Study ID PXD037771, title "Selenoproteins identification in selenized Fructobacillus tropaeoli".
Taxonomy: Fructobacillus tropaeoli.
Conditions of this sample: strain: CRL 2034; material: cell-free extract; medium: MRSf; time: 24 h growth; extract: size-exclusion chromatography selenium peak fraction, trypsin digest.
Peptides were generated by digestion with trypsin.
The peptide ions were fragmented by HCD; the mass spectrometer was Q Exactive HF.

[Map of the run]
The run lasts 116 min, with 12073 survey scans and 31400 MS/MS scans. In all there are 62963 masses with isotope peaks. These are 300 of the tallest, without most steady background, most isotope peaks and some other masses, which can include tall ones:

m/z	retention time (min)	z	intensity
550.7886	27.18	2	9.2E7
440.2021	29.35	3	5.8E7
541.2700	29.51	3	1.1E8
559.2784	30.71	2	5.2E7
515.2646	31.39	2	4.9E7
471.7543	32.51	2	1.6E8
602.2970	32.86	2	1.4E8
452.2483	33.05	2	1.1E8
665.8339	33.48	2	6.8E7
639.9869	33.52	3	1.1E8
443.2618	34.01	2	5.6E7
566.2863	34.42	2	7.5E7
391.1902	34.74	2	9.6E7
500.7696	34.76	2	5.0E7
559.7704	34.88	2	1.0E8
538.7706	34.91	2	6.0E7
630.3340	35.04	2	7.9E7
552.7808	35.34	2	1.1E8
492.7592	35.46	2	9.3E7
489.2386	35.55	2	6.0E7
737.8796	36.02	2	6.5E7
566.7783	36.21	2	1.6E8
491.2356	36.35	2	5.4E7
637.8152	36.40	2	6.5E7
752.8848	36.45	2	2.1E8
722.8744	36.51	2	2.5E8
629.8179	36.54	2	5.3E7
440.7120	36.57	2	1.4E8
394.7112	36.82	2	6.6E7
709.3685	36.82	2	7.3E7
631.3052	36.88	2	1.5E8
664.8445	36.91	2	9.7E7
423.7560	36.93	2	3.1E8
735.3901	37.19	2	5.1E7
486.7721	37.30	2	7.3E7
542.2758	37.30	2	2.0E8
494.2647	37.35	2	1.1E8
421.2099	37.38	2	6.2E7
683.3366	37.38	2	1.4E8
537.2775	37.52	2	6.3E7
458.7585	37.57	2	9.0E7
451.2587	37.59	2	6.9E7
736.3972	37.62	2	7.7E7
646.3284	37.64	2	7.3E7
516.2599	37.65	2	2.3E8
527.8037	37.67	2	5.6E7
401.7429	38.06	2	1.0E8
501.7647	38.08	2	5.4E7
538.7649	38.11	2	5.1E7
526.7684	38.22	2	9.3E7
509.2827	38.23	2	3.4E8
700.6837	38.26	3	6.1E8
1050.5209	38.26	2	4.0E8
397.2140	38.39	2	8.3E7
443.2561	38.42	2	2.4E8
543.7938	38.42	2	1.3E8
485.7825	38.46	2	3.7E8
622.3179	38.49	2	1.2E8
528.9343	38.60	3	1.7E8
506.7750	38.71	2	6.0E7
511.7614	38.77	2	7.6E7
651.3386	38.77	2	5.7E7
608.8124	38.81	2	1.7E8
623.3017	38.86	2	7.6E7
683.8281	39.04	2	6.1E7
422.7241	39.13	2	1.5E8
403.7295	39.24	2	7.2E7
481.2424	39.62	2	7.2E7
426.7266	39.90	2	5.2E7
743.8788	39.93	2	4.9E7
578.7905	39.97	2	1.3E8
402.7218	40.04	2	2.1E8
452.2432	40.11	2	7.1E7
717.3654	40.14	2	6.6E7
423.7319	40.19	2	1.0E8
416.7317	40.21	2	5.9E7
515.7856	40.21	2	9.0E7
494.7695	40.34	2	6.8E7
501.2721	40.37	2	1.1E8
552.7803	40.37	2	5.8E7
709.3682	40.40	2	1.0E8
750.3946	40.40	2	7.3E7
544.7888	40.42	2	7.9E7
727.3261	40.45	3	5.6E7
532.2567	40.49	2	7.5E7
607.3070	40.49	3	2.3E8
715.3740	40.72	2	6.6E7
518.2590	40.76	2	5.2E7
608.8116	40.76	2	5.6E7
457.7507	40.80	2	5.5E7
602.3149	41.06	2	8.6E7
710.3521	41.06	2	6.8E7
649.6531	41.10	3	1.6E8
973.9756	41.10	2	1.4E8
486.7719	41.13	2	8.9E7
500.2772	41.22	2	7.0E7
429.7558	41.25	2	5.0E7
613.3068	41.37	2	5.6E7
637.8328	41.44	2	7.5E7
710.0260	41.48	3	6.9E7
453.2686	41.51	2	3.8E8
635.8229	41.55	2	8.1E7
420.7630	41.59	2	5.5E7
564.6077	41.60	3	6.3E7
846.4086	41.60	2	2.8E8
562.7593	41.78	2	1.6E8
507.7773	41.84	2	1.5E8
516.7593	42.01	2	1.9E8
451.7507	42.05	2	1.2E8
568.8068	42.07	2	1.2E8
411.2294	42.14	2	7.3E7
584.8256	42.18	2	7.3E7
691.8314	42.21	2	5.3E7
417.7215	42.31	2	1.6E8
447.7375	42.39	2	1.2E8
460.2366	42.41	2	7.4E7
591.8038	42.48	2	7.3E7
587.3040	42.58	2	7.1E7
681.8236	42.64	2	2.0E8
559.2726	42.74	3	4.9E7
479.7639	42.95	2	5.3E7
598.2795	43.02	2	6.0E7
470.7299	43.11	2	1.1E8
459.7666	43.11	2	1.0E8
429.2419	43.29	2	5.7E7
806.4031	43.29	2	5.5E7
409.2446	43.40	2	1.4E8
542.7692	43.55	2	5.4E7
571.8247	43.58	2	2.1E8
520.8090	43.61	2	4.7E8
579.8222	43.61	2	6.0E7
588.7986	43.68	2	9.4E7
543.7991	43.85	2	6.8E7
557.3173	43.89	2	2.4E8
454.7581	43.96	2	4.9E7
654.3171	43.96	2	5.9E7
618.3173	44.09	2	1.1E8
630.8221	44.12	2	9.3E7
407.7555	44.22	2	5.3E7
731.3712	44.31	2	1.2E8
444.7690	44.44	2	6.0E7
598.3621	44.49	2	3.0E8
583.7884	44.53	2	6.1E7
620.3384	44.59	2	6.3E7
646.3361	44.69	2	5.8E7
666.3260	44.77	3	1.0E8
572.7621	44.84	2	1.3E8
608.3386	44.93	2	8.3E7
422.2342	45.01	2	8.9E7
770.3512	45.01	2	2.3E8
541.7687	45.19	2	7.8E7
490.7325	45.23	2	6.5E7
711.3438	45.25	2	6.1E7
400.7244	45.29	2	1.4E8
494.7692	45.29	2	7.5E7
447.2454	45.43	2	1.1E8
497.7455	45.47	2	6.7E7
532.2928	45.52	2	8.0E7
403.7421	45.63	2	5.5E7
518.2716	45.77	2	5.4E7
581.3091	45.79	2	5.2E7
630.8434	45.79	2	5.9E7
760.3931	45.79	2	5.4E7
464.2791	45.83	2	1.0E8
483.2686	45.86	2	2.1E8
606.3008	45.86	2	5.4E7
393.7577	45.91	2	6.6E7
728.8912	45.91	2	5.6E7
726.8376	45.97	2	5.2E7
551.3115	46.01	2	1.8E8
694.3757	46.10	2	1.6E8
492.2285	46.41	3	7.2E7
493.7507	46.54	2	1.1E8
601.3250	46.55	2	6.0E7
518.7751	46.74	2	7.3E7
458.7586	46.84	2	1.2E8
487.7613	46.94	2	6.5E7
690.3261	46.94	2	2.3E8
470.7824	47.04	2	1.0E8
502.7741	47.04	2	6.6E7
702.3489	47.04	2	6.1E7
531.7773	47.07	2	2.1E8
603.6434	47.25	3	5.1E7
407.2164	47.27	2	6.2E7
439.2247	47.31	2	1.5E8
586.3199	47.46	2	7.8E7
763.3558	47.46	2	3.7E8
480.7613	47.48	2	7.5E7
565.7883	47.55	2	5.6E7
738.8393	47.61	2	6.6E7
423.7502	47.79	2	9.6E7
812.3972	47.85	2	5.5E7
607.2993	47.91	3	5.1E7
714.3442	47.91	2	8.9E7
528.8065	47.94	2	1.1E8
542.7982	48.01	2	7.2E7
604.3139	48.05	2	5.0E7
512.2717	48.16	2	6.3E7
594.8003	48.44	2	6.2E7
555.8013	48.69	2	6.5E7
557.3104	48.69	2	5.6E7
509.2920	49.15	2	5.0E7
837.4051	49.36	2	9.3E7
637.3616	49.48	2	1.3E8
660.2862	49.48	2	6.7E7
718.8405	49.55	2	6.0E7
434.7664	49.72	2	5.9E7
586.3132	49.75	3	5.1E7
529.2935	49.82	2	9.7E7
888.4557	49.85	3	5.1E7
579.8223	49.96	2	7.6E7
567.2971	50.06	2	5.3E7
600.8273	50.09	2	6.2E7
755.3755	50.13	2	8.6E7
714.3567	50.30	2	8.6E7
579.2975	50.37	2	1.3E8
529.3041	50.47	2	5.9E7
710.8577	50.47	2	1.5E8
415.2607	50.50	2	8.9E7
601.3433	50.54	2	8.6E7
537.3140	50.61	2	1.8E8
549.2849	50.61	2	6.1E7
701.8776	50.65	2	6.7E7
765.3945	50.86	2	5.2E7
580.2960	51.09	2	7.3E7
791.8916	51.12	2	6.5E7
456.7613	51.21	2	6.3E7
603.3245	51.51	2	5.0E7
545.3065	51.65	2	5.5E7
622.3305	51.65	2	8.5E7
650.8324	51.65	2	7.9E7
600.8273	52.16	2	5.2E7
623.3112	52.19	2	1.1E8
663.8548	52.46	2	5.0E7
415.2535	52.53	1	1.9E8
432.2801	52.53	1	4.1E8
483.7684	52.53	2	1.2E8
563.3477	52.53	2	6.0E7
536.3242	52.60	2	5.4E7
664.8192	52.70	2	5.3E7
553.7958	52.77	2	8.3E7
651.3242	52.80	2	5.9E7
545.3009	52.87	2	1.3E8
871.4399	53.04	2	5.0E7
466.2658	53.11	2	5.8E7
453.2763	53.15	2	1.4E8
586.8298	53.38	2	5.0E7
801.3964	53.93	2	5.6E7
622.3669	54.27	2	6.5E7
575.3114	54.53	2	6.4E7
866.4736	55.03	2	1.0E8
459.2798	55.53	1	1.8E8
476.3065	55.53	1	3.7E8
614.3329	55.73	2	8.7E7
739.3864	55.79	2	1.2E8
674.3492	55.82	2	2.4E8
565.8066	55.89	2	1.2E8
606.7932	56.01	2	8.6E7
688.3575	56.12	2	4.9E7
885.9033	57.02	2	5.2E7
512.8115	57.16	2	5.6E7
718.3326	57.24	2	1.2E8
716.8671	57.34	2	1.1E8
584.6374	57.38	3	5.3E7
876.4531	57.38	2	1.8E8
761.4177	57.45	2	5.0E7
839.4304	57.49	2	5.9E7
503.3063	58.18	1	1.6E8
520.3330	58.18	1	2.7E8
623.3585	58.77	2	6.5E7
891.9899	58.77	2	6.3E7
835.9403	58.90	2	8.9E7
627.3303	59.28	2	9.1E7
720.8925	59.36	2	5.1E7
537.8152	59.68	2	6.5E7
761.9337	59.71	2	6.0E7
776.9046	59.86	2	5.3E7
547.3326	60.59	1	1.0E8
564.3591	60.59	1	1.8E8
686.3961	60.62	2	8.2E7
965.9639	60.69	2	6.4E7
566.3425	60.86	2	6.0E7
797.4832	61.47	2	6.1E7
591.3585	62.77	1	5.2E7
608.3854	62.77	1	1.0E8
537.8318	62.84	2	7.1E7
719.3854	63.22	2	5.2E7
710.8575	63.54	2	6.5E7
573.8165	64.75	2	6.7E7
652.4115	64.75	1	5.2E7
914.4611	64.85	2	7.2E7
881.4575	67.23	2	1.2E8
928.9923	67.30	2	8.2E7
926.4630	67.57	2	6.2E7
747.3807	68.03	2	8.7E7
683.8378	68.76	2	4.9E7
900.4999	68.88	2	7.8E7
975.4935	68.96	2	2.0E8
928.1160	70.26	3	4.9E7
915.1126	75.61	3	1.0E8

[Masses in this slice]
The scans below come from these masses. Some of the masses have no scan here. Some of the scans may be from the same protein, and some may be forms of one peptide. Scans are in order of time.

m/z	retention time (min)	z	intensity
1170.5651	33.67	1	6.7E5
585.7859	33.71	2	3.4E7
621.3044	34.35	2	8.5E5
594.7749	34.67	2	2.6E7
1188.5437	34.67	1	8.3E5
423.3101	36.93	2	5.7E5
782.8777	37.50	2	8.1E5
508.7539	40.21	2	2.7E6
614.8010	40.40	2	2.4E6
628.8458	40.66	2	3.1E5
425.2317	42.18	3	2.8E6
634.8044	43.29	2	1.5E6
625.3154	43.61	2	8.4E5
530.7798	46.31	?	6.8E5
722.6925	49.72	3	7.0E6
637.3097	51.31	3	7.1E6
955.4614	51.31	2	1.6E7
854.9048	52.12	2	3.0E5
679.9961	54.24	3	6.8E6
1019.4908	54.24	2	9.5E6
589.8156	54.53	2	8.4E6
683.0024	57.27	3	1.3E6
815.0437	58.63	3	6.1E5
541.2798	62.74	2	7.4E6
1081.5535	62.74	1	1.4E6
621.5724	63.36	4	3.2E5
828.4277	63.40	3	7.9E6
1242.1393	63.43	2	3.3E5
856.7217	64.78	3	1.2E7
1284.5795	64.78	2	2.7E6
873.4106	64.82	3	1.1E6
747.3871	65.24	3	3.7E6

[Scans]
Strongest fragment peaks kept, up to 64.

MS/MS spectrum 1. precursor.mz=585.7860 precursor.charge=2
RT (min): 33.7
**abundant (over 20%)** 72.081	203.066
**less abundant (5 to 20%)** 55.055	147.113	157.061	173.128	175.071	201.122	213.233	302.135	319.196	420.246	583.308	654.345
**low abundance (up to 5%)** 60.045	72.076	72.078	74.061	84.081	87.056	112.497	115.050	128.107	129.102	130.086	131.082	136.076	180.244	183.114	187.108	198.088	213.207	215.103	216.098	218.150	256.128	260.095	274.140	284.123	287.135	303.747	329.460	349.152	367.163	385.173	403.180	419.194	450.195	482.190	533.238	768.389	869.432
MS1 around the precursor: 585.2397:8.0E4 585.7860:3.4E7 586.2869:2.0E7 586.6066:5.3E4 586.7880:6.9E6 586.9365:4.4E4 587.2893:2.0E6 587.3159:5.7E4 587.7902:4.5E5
Ion assignments: a1 = 60.045, immonium V = 72.081, immonium T = 74.061, immonium K-NH3 = 84.081, immonium N = 87.056, y1-H2O = 129.102, y1-NH3 = 130.086, immonium Y = 136.076, y1 = 147.113, a2 = 175.071, internal DV-CO = 187.108, internal TN-H2O = 198.088, y2-NH3 = 201.122, b2 = 203.066, internal DV = 215.103, internal TN = 216.098, y2 = 218.150, a3 = 274.140, b3-H2O = 284.123, internal TNA = 287.135, b3 = 302.135, y3 = 319.196, internal NAY = 349.152, b4-H2O = 385.173, b4 = 403.180, y4 = 420.246, internal TNAY = 450.195, y5 = 583.308, y6 = 654.345, y7 = 768.389, y8 = 869.432
Candidates, best first:
  SDVTNAYTTAK | near certain
From: Foldase protein PrsA (prsA, A0A3F3H1Q2)

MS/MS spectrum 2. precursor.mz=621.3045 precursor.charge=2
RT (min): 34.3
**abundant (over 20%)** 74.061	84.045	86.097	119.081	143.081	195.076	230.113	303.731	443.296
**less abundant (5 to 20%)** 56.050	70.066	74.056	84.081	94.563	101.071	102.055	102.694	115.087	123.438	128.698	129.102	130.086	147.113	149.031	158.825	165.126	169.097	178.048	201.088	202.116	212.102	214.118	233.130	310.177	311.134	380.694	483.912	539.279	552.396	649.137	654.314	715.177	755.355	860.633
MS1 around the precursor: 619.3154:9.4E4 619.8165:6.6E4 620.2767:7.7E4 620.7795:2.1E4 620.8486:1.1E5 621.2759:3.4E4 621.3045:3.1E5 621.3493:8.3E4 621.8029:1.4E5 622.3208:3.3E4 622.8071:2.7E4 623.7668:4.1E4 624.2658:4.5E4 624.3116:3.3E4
Ion assignments: a1 = 74.061, immonium Q-NH3 = 84.045, immonium K-NH3 = 84.081, immonium L/I = 86.097, immonium Q = 101.071, y1-H2O = 129.102, y1-NH3 = 130.086, y1 = 147.113, a2 = 202.116, b2-H2O = 212.102, b2 = 230.113, y2 = 310.177, y4 = 539.279, y5 = 654.314, y6 = 755.355
Candidates, best first:
  TQSGLTDTQYK | near certain
From: Foldase protein PrsA (prsA, A0A3F3H1Q2)

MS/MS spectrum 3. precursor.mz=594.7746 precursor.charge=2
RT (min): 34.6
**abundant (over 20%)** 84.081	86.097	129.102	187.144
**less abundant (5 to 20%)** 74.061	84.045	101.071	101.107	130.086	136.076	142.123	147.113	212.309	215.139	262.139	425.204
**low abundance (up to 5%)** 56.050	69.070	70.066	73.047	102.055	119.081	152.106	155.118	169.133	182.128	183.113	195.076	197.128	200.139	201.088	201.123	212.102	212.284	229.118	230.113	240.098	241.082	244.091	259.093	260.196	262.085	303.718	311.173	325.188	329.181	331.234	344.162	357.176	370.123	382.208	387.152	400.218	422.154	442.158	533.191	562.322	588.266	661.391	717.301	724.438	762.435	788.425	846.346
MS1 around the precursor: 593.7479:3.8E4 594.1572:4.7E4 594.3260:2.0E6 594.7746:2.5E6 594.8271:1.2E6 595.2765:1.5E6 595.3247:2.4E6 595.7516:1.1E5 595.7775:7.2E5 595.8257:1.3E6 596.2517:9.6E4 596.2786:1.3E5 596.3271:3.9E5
Ion assignments: immonium T = 74.061, immonium E-H2O = 84.045, immonium K-NH3 = 84.081, immonium L/I = 86.097, immonium Q = 101.071, immonium K = 101.107, immonium E = 102.055, y1-H2O = 129.102, y1-NH3 = 130.086, immonium Y = 136.076, y1 = 147.113, a2 = 187.144, b2-H2O = 197.128, internal TQ-H2O = 212.102, b2 = 215.139, internal TQ = 230.113, internal EE-H2O = 241.082, internal EE = 259.093, y2 = 262.139, b3-H2O = 325.188, internal QEE = 387.152, internal EEY = 422.154, y3 = 425.204, internal YYD = 442.158, y4 = 588.266, y5 = 717.301, y6 = 846.346
Candidates, best first:
  ITQEEYYDK | near certain
From: Foldase protein PrsA (prsA, A0A3F3H1Q2)

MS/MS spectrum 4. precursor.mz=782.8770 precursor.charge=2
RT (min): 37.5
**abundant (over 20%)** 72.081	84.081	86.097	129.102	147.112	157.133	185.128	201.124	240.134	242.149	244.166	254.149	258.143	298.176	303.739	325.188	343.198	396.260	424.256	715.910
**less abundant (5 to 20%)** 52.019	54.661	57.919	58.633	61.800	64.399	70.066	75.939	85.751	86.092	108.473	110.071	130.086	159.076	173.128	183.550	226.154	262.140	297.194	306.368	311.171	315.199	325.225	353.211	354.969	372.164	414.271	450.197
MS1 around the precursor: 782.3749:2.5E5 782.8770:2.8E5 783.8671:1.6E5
Ion assignments: immonium V = 72.081, immonium K-NH3 = 84.081, immonium L/I = 86.097, y1-H2O = 129.102, y1-NH3 = 130.086, y1 = 147.112, a2 = 157.133, internal GT = 159.076, internal TV-CO = 173.128, b2 = 185.128, internal TV = 201.124, internal GTV-H2O = 240.134, b3 = 242.149, internal GTV = 258.143, y2 = 262.140, b4-H2O = 325.188, b4 = 343.198, b5-H2O = 424.256, y4 = 450.197
Candidates, best first:
  ALGTVTTGQGNNGMDK selected as M+1 | very likely
From: Lipid II isoglutaminyl synthase (glutamine-hydrolyzing) subunit GatD (gatD, A0ABM9MTZ4)

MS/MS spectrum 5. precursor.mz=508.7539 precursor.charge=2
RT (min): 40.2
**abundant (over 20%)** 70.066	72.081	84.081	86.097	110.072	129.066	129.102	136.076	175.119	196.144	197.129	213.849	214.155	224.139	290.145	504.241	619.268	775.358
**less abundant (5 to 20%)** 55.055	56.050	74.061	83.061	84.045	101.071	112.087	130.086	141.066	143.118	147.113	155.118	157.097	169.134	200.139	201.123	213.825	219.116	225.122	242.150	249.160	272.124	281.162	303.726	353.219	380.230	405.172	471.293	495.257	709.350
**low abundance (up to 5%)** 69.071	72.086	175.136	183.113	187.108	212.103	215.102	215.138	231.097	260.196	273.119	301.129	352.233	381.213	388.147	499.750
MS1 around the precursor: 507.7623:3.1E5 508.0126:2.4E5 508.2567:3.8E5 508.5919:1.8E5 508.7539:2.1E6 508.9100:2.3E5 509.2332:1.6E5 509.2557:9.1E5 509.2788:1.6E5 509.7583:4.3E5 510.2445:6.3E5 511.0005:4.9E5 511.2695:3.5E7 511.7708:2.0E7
Ion assignments: immonium V = 72.081, immonium Q-NH3 = 84.045, immonium L/I = 86.097, a1 = 101.071, immonium R-NH3 = 112.087, internal GV-CO = 129.102, internal GV = 157.097, y1 = 175.119, internal VD-CO = 187.108, a2 = 214.155, internal VD = 215.102, b2-H2O = 224.139, b2-NH3 = 225.122, b2 = 242.150, internal GVD = 272.124, y2-NH3 = 273.119, b3-H2O = 281.162, y2 = 290.145, y5-H2O²⁺ = 301.129, b4-H2O = 380.230, b4-NH3 = 381.213, y3-NH3 = 388.147, y3 = 405.172, b5-H2O = 495.257, parent-H2O²⁺ = 499.750, y4 = 504.241, y5 = 619.268, b7-H2O = 709.350, y7 = 775.358
Candidates, best first:
  QIGVDVDDR | near certain
From: Lipid II isoglutaminyl synthase (glutamine-hydrolyzing) subunit GatD (gatD, A0ABM9MTZ4)

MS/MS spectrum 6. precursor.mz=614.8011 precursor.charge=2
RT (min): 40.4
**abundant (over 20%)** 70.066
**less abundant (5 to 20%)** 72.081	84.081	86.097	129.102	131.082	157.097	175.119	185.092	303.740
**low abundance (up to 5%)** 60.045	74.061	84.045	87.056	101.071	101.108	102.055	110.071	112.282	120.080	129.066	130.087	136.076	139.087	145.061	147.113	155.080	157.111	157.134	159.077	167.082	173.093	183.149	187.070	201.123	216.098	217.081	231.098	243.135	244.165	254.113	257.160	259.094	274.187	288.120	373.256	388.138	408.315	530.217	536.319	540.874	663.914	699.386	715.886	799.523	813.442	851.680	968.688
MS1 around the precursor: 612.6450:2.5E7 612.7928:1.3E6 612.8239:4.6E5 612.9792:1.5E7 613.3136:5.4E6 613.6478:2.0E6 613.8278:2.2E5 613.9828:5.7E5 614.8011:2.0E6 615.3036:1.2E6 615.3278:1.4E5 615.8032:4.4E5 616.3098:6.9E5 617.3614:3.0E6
Ion assignments: immonium S = 60.045, immonium P = 70.066, immonium V = 72.081, immonium N = 87.056, immonium Y = 136.076, internal SG = 145.061, a2 = 157.097, b2-H2O = 167.082, y1 = 175.119, b2 = 185.092, b3-H2O = 254.113, y2-NH3 = 257.160, y2 = 274.187, y3 = 373.256, b6 = 530.217, y4 = 536.319, y5 = 699.386
Candidates, best first:
  PSSGSNYYVVR | near certain
From: Foldase protein PrsA (prsA, A0A3F3H1Q2)

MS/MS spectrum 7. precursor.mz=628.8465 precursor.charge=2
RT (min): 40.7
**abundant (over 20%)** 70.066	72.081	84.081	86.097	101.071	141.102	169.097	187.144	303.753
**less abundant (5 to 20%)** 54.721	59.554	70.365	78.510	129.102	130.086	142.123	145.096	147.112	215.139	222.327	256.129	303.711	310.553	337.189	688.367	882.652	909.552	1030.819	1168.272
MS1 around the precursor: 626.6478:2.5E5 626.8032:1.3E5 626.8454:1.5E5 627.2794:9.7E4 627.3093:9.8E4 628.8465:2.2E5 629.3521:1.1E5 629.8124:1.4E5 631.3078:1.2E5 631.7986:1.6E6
Ion assignments: immonium P = 70.066, immonium V = 72.081, immonium K-NH3 = 84.081, immonium L/I = 86.097, immonium Q = 101.071, y1-H2O = 129.102, y1-NH3 = 130.086, internal PA-CO = 141.102, y1 = 147.112, internal PA = 169.097, a2 = 187.144, b2 = 215.139, internal PAS = 256.129, y6 = 688.367
Candidates, best first:
  TLPASVGQQVEK | very likely
From: NifU family (IscU) (R53137_KAKDMLNK_01310, A0ABN9Z097)

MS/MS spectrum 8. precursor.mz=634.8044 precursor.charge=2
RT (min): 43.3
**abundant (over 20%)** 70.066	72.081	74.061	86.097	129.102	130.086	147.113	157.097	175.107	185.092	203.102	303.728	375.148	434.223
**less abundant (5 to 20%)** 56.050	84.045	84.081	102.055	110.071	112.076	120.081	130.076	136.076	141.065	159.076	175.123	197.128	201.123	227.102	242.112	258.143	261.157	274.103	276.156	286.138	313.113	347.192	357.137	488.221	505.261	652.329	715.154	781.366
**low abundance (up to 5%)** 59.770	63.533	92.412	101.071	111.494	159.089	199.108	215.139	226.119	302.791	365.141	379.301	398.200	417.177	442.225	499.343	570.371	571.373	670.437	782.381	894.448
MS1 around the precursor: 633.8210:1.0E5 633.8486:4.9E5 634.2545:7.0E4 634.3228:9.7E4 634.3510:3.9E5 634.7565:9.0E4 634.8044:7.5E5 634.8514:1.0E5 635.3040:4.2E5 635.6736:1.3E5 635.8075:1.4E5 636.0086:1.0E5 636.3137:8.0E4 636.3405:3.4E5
Ion assignments: a1 = 74.061, immonium E-H2O = 84.045, immonium K-NH3 = 84.081, immonium L/I = 86.097, immonium E = 102.055, immonium F = 120.081, y1-H2O = 129.102, y1-NH3 = 130.086, internal TG-H2O = 141.065, y1 = 147.113, internal TG = 159.076, a2 = 175.107, b2-H2O = 185.092, b2 = 203.102, b3-H2O = 242.112, y2-H2O = 258.143, internal TGD = 274.103, y2 = 276.156, internal GDI = 286.138, y3 = 347.192, b4-H2O = 357.137, b4 = 375.148, y4 = 434.223, y5 = 505.261, y6 = 652.329, y7 = 781.366, y8 = 894.448
Candidates, best first:
  TTGDIEFASAEK | near certain
From: Bifunctional protein FolD (folD, A0A3F3GYW3)

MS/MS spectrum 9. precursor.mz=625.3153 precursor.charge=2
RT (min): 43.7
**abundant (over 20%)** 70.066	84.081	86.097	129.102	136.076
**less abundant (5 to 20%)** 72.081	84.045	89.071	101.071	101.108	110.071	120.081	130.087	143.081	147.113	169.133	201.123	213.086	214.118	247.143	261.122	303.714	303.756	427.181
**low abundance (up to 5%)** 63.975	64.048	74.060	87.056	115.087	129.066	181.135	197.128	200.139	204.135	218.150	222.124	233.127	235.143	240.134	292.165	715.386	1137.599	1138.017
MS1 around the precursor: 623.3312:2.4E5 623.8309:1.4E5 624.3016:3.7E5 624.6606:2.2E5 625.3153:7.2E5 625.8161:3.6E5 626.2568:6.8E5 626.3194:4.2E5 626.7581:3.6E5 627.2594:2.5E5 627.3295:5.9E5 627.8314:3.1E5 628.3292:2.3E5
Ion assignments: immonium P = 70.066, immonium V = 72.081, immonium Q-NH3 = 84.045, immonium K-NH3 = 84.081, immonium Q = 101.071, a1 = 101.108, y1-H2O = 129.102, y1-NH3 = 130.087, immonium Y = 136.076, y1 = 147.113, y2-H2O = 200.139, y2-NH3 = 201.123, y2 = 218.150, b2 = 292.165, internal PDVD = 427.181
Candidates, best first:
  KYPDVDWQAK | toss-up
From: Lipid II isoglutaminyl synthase (glutamine-hydrolyzing) subunit GatD (gatD, A0ABM9MTZ4), if the peptide is right

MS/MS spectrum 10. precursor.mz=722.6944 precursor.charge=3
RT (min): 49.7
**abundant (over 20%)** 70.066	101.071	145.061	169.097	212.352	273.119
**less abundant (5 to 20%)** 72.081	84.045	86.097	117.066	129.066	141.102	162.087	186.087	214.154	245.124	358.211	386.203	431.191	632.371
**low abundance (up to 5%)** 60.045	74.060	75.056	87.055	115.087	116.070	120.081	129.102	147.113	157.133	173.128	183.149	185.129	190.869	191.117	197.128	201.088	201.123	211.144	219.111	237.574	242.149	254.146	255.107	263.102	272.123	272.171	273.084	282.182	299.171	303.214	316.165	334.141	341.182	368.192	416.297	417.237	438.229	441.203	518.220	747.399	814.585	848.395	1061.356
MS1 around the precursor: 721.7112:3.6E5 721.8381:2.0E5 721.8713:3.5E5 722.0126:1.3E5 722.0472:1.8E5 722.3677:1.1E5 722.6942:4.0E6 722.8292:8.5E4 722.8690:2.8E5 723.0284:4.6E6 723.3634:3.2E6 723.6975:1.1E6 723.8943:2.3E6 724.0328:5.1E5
Ion assignments: a1 = 60.045, immonium P = 70.066, immonium V = 72.081, y1²⁺ = 74.060, immonium E-H2O = 84.045, immonium L/I = 86.097, immonium N = 87.055, immonium Q = 101.071, a2 = 117.066, immonium F = 120.081, y1-H2O = 129.102, internal PA-CO = 141.102, b2 = 145.061, y1 = 147.113, internal PA = 169.097, internal TV-CO = 173.128, internal LP-CO = 183.149, internal GQ = 186.087, internal AF-CO = 191.117, internal TV = 201.123, internal LP = 211.144, internal QL-CO = 214.154, internal AF = 219.111, internal QL = 242.149, a3 = 245.124, b3-H2O = 255.107, internal FD = 263.102, b3 = 273.119, internal LPA = 282.182, internal GQL = 299.171, y2 = 303.214, internal PAF = 316.165, internal AFD = 334.141, a4 = 358.211, b4-H2O = 368.192, b4 = 386.203, y3 = 416.297, internal PAFD = 431.191, y5 = 632.371, y6 = 747.399
Candidates, best first:
  SGQLPAFDSTNTTVDSEIRK | very likely
From: Foldase protein PrsA (prsA, A0A3F3H1Q2)

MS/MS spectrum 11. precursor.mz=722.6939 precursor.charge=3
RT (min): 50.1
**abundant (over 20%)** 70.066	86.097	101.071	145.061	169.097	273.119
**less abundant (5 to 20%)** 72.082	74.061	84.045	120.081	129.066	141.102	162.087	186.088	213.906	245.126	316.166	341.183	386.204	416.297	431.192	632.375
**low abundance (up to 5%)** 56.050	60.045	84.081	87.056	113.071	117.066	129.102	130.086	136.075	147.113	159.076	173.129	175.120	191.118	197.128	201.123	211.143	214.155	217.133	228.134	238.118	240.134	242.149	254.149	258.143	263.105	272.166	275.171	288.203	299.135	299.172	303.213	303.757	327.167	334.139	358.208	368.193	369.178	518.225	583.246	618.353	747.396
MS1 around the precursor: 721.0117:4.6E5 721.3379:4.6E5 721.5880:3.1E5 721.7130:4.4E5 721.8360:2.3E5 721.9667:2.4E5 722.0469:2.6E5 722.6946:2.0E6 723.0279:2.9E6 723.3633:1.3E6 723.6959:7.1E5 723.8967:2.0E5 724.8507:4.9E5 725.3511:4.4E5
Same precursor as scan 10 and at about the same time. Recurring here: that scan's b3, b4, y1, y1²⁺, y2, y3, y5 and y6.
Ion assignments: a1 = 60.045, immonium P = 70.066, immonium V = 72.082, y1²⁺ = 74.061, immonium E-H2O = 84.045, immonium K-NH3 = 84.081, immonium L/I = 86.097, immonium N = 87.056, immonium Q = 101.071, a2 = 117.066, immonium F = 120.081, y1-H2O = 129.102, y1-NH3 = 130.086, internal PA-CO = 141.102, b2 = 145.061, y1 = 147.113, internal PA = 169.097, internal TV-CO = 173.129, internal GQ = 186.088, internal TV = 201.123, internal LP = 211.143, internal QL-CO = 214.155, internal QL = 242.149, a3 = 245.126, b3 = 273.119, internal GQL = 299.172, y2 = 303.213, internal PAF = 316.166, internal AFD = 334.139, a4 = 358.208, b4-H2O = 368.193, b4-NH3 = 369.178, b4 = 386.204, y3 = 416.297, internal PAFD = 431.192, internal PAFDS = 518.225, y5 = 632.375, y6 = 747.396
Candidates, best first:
  SGQLPAFDSTNTTVDSEIRK | very likely
From: Foldase protein PrsA (prsA, A0A3F3H1Q2)

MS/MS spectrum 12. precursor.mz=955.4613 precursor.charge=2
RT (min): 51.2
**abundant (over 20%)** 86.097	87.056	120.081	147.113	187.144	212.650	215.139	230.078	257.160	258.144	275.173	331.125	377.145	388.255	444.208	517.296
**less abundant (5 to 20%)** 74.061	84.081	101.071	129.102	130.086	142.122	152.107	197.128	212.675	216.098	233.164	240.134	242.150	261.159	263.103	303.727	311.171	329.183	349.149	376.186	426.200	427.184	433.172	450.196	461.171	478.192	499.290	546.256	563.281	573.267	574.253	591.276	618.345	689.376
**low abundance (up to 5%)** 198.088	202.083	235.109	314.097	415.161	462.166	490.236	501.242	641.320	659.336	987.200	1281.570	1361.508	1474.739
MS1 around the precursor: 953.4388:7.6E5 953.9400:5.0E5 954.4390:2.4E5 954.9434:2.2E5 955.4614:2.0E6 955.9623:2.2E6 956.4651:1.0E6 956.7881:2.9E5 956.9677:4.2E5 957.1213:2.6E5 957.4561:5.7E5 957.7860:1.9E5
Ion assignments: immonium T = 74.061, immonium K-NH3 = 84.081, immonium L/I = 86.097, immonium N = 87.056, immonium Q = 101.071, immonium F = 120.081, y1-H2O = 129.102, y1-NH3 = 130.086, y1 = 147.113, a2 = 187.144, b2-H2O = 197.128, internal TN-H2O = 198.088, internal SN = 202.083, b2 = 215.139, internal TN = 216.098, internal ND = 230.078, internal FL-CO = 233.164, internal DF-CO = 235.109, internal IQ = 242.150, y2-H2O = 257.160, y2-NH3 = 258.144, internal FL = 261.159, internal DF = 263.103, y2 = 275.173, b3-H2O = 311.171, b3 = 329.183, internal TND = 331.125, internal DFL = 376.186, internal NDF = 377.145, y3 = 388.255, b4-H2O = 426.200, b4-NH3 = 427.184, b4 = 444.208, internal TNDF = 478.192, y4-H2O = 499.290, y4 = 517.296, a5 = 563.281, b5-H2O = 573.267, b5-NH3 = 574.253, b5 = 591.276, y5 = 618.345, y6 = 689.376
Candidates, best first:
  LTNDFLSDSNNATEIQK | near certain
From: Foldase protein PrsA (prsA, A0A3F3H1Q2)

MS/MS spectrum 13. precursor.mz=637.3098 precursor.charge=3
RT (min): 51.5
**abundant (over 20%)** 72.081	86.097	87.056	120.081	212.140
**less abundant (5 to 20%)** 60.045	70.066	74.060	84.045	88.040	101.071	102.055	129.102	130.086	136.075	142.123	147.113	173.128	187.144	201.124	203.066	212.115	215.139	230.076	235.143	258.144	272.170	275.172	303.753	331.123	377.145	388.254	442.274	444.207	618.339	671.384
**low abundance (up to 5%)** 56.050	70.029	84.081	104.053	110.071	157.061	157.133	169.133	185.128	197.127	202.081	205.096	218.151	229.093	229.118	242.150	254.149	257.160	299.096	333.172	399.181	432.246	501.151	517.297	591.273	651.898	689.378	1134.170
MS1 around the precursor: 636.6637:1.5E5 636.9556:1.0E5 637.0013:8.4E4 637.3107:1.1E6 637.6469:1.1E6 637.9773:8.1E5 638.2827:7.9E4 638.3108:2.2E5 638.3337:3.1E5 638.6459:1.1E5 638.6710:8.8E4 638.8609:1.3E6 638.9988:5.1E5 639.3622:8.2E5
The same neutral mass as scan 12, at another charge and at about the same time. Shared peaks include scan 12's b4, b5, y1, y2, y3, y4, y5 and y6.
Ion assignments: immonium S = 60.045, y1²⁺ = 74.060, immonium E-H2O = 84.045, immonium K-NH3 = 84.081, immonium L/I = 86.097, immonium N = 87.056, immonium D = 88.040, immonium Q = 101.071, immonium E = 102.055, immonium F = 120.081, y1-H2O = 129.102, y1-NH3 = 130.086, y1 = 147.113, internal LS-CO = 173.128, a2 = 187.144, b2-H2O = 197.127, internal LS = 201.124, internal SN = 202.081, internal SD = 203.066, b2 = 215.139, internal NN = 229.093, internal ND = 230.076, internal IQ = 242.150, y2-H2O = 257.160, y2-NH3 = 258.144, y2 = 275.172, internal TND = 331.123, internal NDF = 377.145, y3 = 388.254, b4 = 444.207, y4 = 517.297, b5 = 591.273, y5 = 618.339, y6-H2O = 671.384, y6 = 689.378
Candidates, best first:
  LTNDFLSDSNNATEIQK | near certain
From: Foldase protein PrsA (prsA, A0A3F3H1Q2)

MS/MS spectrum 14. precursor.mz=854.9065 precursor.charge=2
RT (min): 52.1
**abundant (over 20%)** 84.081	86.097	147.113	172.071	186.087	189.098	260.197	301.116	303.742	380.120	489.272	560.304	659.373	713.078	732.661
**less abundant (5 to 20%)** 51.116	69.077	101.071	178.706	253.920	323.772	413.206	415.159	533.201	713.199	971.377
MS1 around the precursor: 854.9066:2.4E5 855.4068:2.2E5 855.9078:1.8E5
Ion assignments: immonium K-NH3 = 84.081, immonium L/I = 86.097, immonium Q = 101.071, y1 = 147.113, b3 = 172.071, y2 = 260.197, internal GQD = 301.116, b5 = 415.159, y4 = 489.272, y5 = 560.304, y6 = 659.373
Candidates, best first:
  GGGQDYEETIVANDLK | very likely
From: Lipid II isoglutaminyl synthase (glutamine-hydrolyzing) subunit GatD (gatD, A0ABM9MTZ4)

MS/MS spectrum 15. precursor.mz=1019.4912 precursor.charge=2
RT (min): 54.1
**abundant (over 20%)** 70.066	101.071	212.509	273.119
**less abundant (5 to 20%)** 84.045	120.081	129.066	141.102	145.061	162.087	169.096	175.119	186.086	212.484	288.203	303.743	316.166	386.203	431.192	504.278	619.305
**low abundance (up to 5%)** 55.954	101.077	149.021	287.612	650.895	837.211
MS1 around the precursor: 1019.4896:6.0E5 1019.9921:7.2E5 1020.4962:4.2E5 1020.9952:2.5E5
Relative to scan 11, the neutral mass is about 128.09 Da lighter. Recurring here: scan 11's b2, b3 and b4. Shifted by that mass: that scan's y2 to 175.119 (y1 here), y3 to 288.203 (y2 here), y5 to 504.278 (y4 here), y6 to 619.305 (y5 here).
Ion assignments: immonium P = 70.066, immonium E-H2O = 84.045, immonium Q = 101.071, immonium F = 120.081, b2 = 145.061, y1 = 175.119, b3 = 273.119, y2 = 288.203, internal PAF = 316.166, b4 = 386.203, internal PAFD = 431.192, y4 = 504.278, y5 = 619.305
Candidates, best first:
  SGQLPAFDSTNTTVDSEIR | very likely
From: Foldase protein PrsA (prsA, A0A3F3H1Q2)

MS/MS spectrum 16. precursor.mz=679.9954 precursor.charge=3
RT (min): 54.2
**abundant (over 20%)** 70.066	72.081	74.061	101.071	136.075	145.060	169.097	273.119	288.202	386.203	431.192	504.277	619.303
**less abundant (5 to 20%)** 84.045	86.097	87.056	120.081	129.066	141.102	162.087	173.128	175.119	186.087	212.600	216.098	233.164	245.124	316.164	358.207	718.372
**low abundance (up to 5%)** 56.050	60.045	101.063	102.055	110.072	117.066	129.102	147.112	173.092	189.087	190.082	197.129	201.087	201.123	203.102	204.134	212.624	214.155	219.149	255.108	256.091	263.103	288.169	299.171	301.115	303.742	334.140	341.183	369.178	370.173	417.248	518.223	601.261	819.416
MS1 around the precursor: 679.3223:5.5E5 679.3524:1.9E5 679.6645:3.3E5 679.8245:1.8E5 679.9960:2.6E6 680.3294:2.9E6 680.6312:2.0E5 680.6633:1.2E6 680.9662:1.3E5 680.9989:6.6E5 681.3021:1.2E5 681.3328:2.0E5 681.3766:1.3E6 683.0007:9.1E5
Same neutral mass as scan 15, at another charge and at about the same time. Shared peaks include scan 15's b2, b3, b4, y1, y2, y4 and y5.
Ion assignments: a1 = 60.045, immonium P = 70.066, immonium V = 72.081, immonium T = 74.061, immonium E-H2O = 84.045, immonium L/I = 86.097, immonium N = 87.056, immonium Q = 101.071, immonium E = 102.055, a2 = 117.066, immonium F = 120.081, internal PA-CO = 141.102, b2 = 145.060, internal PA = 169.097, internal TV-CO = 173.128, y1 = 175.119, internal GQ = 186.087, internal ST = 189.087, internal TV = 201.123, internal TT = 203.102, internal TN = 216.098, a3 = 245.124, b3-H2O = 255.108, b3-NH3 = 256.091, internal FD = 263.103, b3 = 273.119, y2 = 288.202, internal GQL = 299.171, internal PAF = 316.164, internal AFD = 334.140, a4 = 358.207, b4-NH3 = 369.178, b4 = 386.203, y3 = 417.248, internal PAFD = 431.192, y4 = 504.277, internal PAFDS = 518.223, y5 = 619.303, y6 = 718.372, y7 = 819.416
Candidates, best first:
  SGQLPAFDSTNTTVDSEIR | near certain
From: Foldase protein PrsA (prsA, A0A3F3H1Q2)

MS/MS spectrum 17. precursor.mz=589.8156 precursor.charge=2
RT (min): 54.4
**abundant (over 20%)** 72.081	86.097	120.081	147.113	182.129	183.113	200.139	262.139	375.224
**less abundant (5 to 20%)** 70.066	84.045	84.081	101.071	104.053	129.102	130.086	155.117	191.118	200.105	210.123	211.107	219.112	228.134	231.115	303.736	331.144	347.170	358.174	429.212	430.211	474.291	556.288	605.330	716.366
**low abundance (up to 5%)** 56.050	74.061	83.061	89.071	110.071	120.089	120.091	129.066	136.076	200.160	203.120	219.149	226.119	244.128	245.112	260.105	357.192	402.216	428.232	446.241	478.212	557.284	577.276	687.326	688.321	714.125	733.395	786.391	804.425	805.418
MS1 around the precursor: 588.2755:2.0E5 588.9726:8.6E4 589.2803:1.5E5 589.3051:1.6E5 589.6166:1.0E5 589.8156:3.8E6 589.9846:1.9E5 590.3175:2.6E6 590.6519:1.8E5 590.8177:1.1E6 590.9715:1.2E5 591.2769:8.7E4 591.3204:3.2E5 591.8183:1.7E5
Ion assignments: immonium V = 72.081, immonium Q-NH3 = 84.045, immonium K-NH3 = 84.081, immonium L/I = 86.097, a1 = 101.071, immonium M = 104.053, immonium F = 120.081, y1-H2O = 129.102, y1-NH3 = 130.086, y1 = 147.113, internal FA-CO = 191.118, a2 = 200.139, internal MV-CO = 203.120, b2-H2O = 210.123, b2-NH3 = 211.107, internal FA = 219.112, b2 = 228.134, internal MV = 231.115, y2-H2O = 244.128, y2-NH3 = 245.112, internal QM = 260.105, y2 = 262.139, internal AQM = 331.144, internal FAQ = 347.170, b3-H2O = 357.192, b3-NH3 = 358.174, y3 = 375.224, b4-H2O = 428.232, b4-NH3 = 429.212, internal AQMV = 430.211, b4 = 446.241, y4 = 474.291, internal FAQM = 478.212, b5-H2O = 556.288, y5 = 605.330, b6-H2O = 687.326, b6-NH3 = 688.321, y6-NH3 = 716.366, y6 = 733.395, b7-H2O = 786.391, y7 = 804.425
Candidates, best first:
  QVFAQMVIDK | near certain
From: Foldase protein PrsA (prsA, A0A3F3H1Q2)

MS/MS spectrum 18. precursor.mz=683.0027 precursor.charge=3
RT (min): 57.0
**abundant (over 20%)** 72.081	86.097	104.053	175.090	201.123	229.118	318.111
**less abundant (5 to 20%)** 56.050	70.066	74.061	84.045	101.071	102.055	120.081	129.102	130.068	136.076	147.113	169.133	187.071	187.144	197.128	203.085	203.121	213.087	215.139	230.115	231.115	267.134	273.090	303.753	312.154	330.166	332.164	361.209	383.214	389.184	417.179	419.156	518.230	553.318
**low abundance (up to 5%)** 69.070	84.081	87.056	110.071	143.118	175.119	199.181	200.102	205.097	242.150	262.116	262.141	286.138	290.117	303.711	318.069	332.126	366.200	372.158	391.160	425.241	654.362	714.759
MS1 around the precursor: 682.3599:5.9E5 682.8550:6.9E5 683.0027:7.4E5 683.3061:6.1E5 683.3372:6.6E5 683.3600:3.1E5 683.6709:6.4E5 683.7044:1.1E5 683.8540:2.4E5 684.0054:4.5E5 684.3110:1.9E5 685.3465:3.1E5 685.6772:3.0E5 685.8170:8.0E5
Ion assignments: nothing assigned
Candidates, best first: no reliable match

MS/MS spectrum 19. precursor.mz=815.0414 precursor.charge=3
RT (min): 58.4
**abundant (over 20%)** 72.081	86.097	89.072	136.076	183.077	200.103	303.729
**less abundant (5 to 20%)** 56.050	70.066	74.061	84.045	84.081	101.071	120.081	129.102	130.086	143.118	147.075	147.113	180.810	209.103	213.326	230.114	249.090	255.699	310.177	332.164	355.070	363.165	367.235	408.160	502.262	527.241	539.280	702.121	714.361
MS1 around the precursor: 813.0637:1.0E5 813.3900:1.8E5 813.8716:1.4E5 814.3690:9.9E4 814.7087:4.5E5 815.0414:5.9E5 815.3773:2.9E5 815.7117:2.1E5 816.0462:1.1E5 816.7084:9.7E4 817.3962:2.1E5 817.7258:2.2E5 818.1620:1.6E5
Ion assignments: y1²⁺ = 74.061, immonium Q-NH3 = 84.045, immonium K-NH3 = 84.081, immonium L/I = 86.097, immonium Q = 101.071, immonium F = 120.081, y1-H2O = 129.102, y1-NH3 = 130.086, immonium Y = 136.076, y1 = 147.113, b2-NH3 = 183.077, b2 = 200.103, internal TQ = 230.114, internal TM[Oxidation] = 249.090, y2 = 310.177, b3 = 363.165, y4 = 539.280
Candidates, best first:
  AQYGDSFATM[Oxidation]LTQSGLTDTQYK selected as M+1 | toss-up
From: Foldase protein PrsA (prsA, A0A3F3H1Q2), if the peptide is right

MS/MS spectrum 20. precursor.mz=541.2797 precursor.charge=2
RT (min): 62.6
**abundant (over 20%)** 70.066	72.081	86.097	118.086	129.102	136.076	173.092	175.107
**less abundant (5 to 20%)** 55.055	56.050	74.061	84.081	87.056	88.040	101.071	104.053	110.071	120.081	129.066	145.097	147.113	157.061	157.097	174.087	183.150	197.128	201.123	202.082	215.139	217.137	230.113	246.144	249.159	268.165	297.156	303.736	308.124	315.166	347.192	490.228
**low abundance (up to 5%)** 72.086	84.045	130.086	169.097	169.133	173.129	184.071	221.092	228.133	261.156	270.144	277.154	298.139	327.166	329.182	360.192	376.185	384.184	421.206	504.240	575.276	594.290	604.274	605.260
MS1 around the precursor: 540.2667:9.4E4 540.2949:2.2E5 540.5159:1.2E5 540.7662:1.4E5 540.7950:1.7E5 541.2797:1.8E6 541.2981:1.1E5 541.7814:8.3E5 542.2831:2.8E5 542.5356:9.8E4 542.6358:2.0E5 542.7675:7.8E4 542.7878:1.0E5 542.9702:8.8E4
Ion assignments: immonium V = 72.081, immonium T = 74.061, immonium L/I = 86.097, a1 = 87.056, internal AG-CO = 101.071, y1 = 118.086, internal AG = 129.066, immonium Y = 136.076, internal TA-CO = 145.097, y2-H2O = 157.097, internal TA = 173.092, internal SL-CO = 173.129, a2 = 174.087, y2 = 175.107, b2-H2O = 184.071, internal LT-H2O = 197.128, internal SL = 201.123, b2 = 202.082, internal LT = 215.139, internal GY = 221.092, y3-H2O = 228.133, internal TAG = 230.113, y3 = 246.144, internal YL-CO = 249.159, internal YL = 277.154, b3-H2O = 297.156, b3-NH3 = 298.139, internal SGY = 308.124, b3 = 315.166, y4-H2O = 329.182, y4 = 347.192, b4-H2O = 384.184, internal LSGY = 421.206, b6-H2O = 604.274, b6-NH3 = 605.260
Candidates, best first:
  NSLSGYLTAGV | near certain
From: Foldase protein PrsA (prsA, A0A3F3H1Q2)

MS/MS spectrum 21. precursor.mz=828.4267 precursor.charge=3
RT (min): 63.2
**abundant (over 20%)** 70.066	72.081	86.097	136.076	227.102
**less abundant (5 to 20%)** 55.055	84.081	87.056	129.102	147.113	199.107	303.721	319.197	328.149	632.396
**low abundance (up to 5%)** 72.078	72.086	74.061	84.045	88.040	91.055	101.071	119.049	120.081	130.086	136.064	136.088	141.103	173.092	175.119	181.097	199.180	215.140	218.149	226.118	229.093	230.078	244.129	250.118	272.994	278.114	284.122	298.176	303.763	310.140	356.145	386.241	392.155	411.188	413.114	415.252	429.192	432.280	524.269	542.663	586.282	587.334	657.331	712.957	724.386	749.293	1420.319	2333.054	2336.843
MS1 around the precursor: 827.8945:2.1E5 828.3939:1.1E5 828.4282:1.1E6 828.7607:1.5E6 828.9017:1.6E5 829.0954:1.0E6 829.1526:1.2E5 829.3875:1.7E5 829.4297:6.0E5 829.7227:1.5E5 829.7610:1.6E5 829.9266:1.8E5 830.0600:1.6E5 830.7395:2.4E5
Ion assignments: immonium P = 70.066, immonium V = 72.081, y1²⁺ = 74.061, immonium E-H2O = 84.045, immonium K-NH3 = 84.081, immonium L/I = 86.097, immonium N = 87.056, a1 = 88.040, y1-H2O = 129.102, y1-NH3 = 130.086, immonium Y = 136.076, y1 = 147.113, internal TA = 173.092, internal TI = 215.140, y2 = 218.149, b2-H2O = 226.118, b2-NH3 = 227.102, internal NN = 229.093, internal ND = 230.078, b2 = 244.129, internal YN-CO = 250.118, internal YN = 278.114, internal PET-H2O = 310.140, y3 = 319.197, internal PET = 328.149, internal YNN = 392.155, y4-NH3 = 415.252, y4 = 432.280, b5 = 586.282, y11²⁺ = 587.334, y6 = 632.396
Candidates, best first:
  DKLNDAYNNYVPETTISLITAK | very likely
From: Foldase protein PrsA (prsA, A0A3F3H1Q2)

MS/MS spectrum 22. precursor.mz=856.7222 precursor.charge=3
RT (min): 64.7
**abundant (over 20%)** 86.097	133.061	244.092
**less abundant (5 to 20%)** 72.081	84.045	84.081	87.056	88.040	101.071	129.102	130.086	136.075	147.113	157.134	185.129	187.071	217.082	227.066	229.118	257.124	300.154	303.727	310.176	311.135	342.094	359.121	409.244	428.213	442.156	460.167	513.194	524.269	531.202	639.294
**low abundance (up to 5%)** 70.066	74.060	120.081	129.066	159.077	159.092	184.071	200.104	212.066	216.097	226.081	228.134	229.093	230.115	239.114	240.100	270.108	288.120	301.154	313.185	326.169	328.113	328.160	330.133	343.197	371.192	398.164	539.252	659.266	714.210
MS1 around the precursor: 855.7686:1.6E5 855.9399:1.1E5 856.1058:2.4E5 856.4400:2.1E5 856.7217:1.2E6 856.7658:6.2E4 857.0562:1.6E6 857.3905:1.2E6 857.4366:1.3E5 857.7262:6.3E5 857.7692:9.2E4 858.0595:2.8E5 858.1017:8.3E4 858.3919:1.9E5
Ion assignments: immonium V = 72.081, y1²⁺ = 74.060, immonium Q-NH3 = 84.045, immonium K-NH3 = 84.081, immonium L/I = 86.097, immonium N = 87.056, a1 = 88.040, immonium Q = 101.071, y1-H2O = 129.102, y1-NH3 = 130.086, immonium Y = 136.075, y1 = 147.113, internal AI-CO = 157.134, internal GT = 159.077, immonium W = 159.092, internal AI = 185.129, internal DA = 187.071, internal AQ = 200.104, a2 = 216.097, internal DT = 217.082, b2-H2O = 226.081, b2-NH3 = 227.066, internal LN = 228.134, internal NN = 229.093, internal ID = 229.118, b2 = 244.092, internal QQ = 257.124, internal DTA-H2O = 270.108, internal DTA = 288.120, internal AID = 300.154, y2 = 310.176, internal QAI = 313.185, internal AQQ = 328.160, b3-NH3 = 342.094, b3 = 359.121, internal AIDA = 371.192, y3 = 409.244, internal QAID = 428.213, b4-H2O = 442.156, b4 = 460.167, b5-H2O = 513.194, y4 = 524.269, b5 = 531.202, y5 = 639.294, b6 = 659.266
Candidates, best first:
  DQDTAQQAIDALNNGTSWDDVYK | very likely
From: Foldase protein PrsA (prsA, A0A3F3H1Q2)

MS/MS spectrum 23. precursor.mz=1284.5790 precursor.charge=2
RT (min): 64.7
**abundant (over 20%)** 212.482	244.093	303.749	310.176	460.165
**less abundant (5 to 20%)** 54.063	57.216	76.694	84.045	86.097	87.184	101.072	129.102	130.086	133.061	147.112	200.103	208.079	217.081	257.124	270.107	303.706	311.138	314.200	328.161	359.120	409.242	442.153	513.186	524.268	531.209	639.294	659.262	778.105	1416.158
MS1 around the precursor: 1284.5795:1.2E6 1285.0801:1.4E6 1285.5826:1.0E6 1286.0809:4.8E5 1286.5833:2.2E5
The same neutral mass as scan 22, at another charge and at about the same time. The peaks in common include scan 22's b4, b5, b6, y1, y2, y3, y4 and y5.
Ion assignments: immonium Q-NH3 = 84.045, immonium L/I = 86.097, immonium Q = 101.072, y1-H2O = 129.102, y1-NH3 = 130.086, y1 = 147.112, internal AQ = 200.103, internal DT = 217.081, b2 = 244.093, internal QQ = 257.124, y2 = 310.176, internal AQQ = 328.161, b3 = 359.120, y3 = 409.242, b4-H2O = 442.153, b4 = 460.165, b5-H2O = 513.186, y4 = 524.268, b5 = 531.209, y5 = 639.294, b6 = 659.262
Candidates, best first:
  DQDTAQQAIDALNNGTSWDDVYK | very likely
From: Foldase protein PrsA (prsA, A0A3F3H1Q2)

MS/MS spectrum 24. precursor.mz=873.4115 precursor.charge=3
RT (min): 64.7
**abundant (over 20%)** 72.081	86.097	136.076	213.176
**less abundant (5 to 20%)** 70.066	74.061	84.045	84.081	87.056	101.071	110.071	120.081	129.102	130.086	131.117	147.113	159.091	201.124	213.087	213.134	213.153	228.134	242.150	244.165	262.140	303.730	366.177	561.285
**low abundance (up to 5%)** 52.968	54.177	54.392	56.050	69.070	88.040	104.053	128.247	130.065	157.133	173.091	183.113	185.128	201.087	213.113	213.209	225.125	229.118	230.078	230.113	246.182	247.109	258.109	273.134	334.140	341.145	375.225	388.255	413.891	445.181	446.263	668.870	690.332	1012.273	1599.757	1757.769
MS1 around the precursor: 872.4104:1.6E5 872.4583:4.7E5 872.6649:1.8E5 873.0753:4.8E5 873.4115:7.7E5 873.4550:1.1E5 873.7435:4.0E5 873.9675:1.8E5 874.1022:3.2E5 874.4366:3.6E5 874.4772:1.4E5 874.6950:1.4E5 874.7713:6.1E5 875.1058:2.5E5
Ion assignments: nothing assigned
Candidates, best first: unidentified

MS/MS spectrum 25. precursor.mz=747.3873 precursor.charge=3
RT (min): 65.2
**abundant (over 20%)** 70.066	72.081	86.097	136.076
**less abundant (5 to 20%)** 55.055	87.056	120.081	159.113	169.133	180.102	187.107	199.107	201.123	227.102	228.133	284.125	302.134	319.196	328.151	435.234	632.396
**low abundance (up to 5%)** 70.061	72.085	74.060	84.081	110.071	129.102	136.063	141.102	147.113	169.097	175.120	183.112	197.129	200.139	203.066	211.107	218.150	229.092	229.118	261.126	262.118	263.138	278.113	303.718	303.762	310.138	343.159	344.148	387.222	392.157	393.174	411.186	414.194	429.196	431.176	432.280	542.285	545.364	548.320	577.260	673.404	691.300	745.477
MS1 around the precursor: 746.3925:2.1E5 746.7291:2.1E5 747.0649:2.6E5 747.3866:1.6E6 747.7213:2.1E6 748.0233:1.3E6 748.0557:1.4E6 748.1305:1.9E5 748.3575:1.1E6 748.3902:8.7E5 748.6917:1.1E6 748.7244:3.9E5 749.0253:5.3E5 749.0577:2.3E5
Against scan 21, the neutral mass is about 243.12 Da lighter. Recurring here: that scan's y1, y1²⁺, y2, y3, y4 and y6. Moved by the same mass: that scan's b5 to 343.159 (b3 here).
Ion assignments: immonium P = 70.066, immonium V = 72.081, y1²⁺ = 74.060, immonium K-NH3 = 84.081, immonium L/I = 86.097, immonium N = 87.056, y1-H2O = 129.102, immonium Y = 136.076, y1 = 147.113, internal VP-CO = 169.133, internal VP = 197.129, internal PE-CO = 199.107, a2 = 200.139, y2-NH3 = 201.123, b2-NH3 = 211.107, y2 = 218.150, internal PE = 227.102, b2 = 228.133, internal NN = 229.092, internal YV = 263.138, internal YN = 278.113, internal PET-H2O = 310.138, y3 = 319.196, internal PET = 328.151, b3 = 343.159, internal YNN = 392.157, b4 = 414.194, internal PETT = 429.196, y4 = 432.280, y5 = 545.364, b5 = 577.260, y6 = 632.396, b6 = 691.300, y7 = 745.477
Candidates, best first:
  LNDAYNNYVPETTISLITAK | near certain
From: Foldase protein PrsA (prsA, A0A3F3H1Q2)

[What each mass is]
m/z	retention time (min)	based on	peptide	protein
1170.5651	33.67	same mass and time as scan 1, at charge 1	SDVTNAYTTAK	prsA
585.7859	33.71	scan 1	SDVTNAYTTAK	prsA
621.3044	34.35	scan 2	TQSGLTDTQYK	prsA
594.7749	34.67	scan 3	ITQEEYYDK	prsA
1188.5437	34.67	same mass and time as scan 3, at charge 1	ITQEEYYDK	prsA
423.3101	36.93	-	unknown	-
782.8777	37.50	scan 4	ALGTVTTGQGNNGMDK selected as M+1	gatD
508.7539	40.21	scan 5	QIGVDVDDR	gatD
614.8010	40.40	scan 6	PSSGSNYYVVR	prsA
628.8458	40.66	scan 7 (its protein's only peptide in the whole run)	TLPASVGQQVEK	NifU family (IscU) (A0ABN9Z097) (rests on one peptide)
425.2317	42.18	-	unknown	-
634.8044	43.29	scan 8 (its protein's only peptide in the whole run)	TTGDIEFASAEK	folD (rests on one peptide)
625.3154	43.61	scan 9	KYPDVDWQAK (uncertain)	gatD, if the peptide is right
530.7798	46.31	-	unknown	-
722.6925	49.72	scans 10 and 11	SGQLPAFDSTNTTVDSEIRK	prsA
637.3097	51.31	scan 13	LTNDFLSDSNNATEIQK	prsA
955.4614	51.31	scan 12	LTNDFLSDSNNATEIQK	prsA
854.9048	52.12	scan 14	GGGQDYEETIVANDLK	gatD
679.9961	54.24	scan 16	SGQLPAFDSTNTTVDSEIR	prsA
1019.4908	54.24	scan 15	SGQLPAFDSTNTTVDSEIR	prsA
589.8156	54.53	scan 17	QVFAQMVIDK	prsA
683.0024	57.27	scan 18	unknown	-
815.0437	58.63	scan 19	AQYGDSFATM[Oxidation]LTQSGLTDTQYK selected as M+1 (uncertain)	prsA, if the peptide is right
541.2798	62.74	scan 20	NSLSGYLTAGV	prsA
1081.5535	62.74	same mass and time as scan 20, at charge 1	NSLSGYLTAGV	prsA
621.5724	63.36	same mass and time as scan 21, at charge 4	DKLNDAYNNYVPETTISLITAK	prsA
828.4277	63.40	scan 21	DKLNDAYNNYVPETTISLITAK	prsA
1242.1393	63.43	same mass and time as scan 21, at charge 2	DKLNDAYNNYVPETTISLITAK	prsA
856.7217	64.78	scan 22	DQDTAQQAIDALNNGTSWDDVYK	prsA
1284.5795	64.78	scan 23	DQDTAQQAIDALNNGTSWDDVYK	prsA
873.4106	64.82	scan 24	unknown	-
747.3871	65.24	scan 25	LNDAYNNYVPETTISLITAK	prsA

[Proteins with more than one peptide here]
- Scans 1, 2, 3, 6, 10, 11, 12, 13, 15, 16, 17, 20, 21, 22, 23 and 25: 12 peptides of Foldase protein PrsA (prsA, A0A3F3H1Q2). These scans cover residues 37-45, 54-63, 76-86, 98-108, 130-174, 186-205, 222-232, 253-269 and 289-299 of its 299 residues. Scan 19 may belong here too.
- Scans 4, 5 and 14: 3 peptides of Lipid II isoglutaminyl synthase (glutamine-hydrolyzing) subunit GatD (gatD, A0ABM9MTZ4). These scans cover residues 34-42, 61-76 and 173-188 of its 243 residues. Scan 9 may belong here too.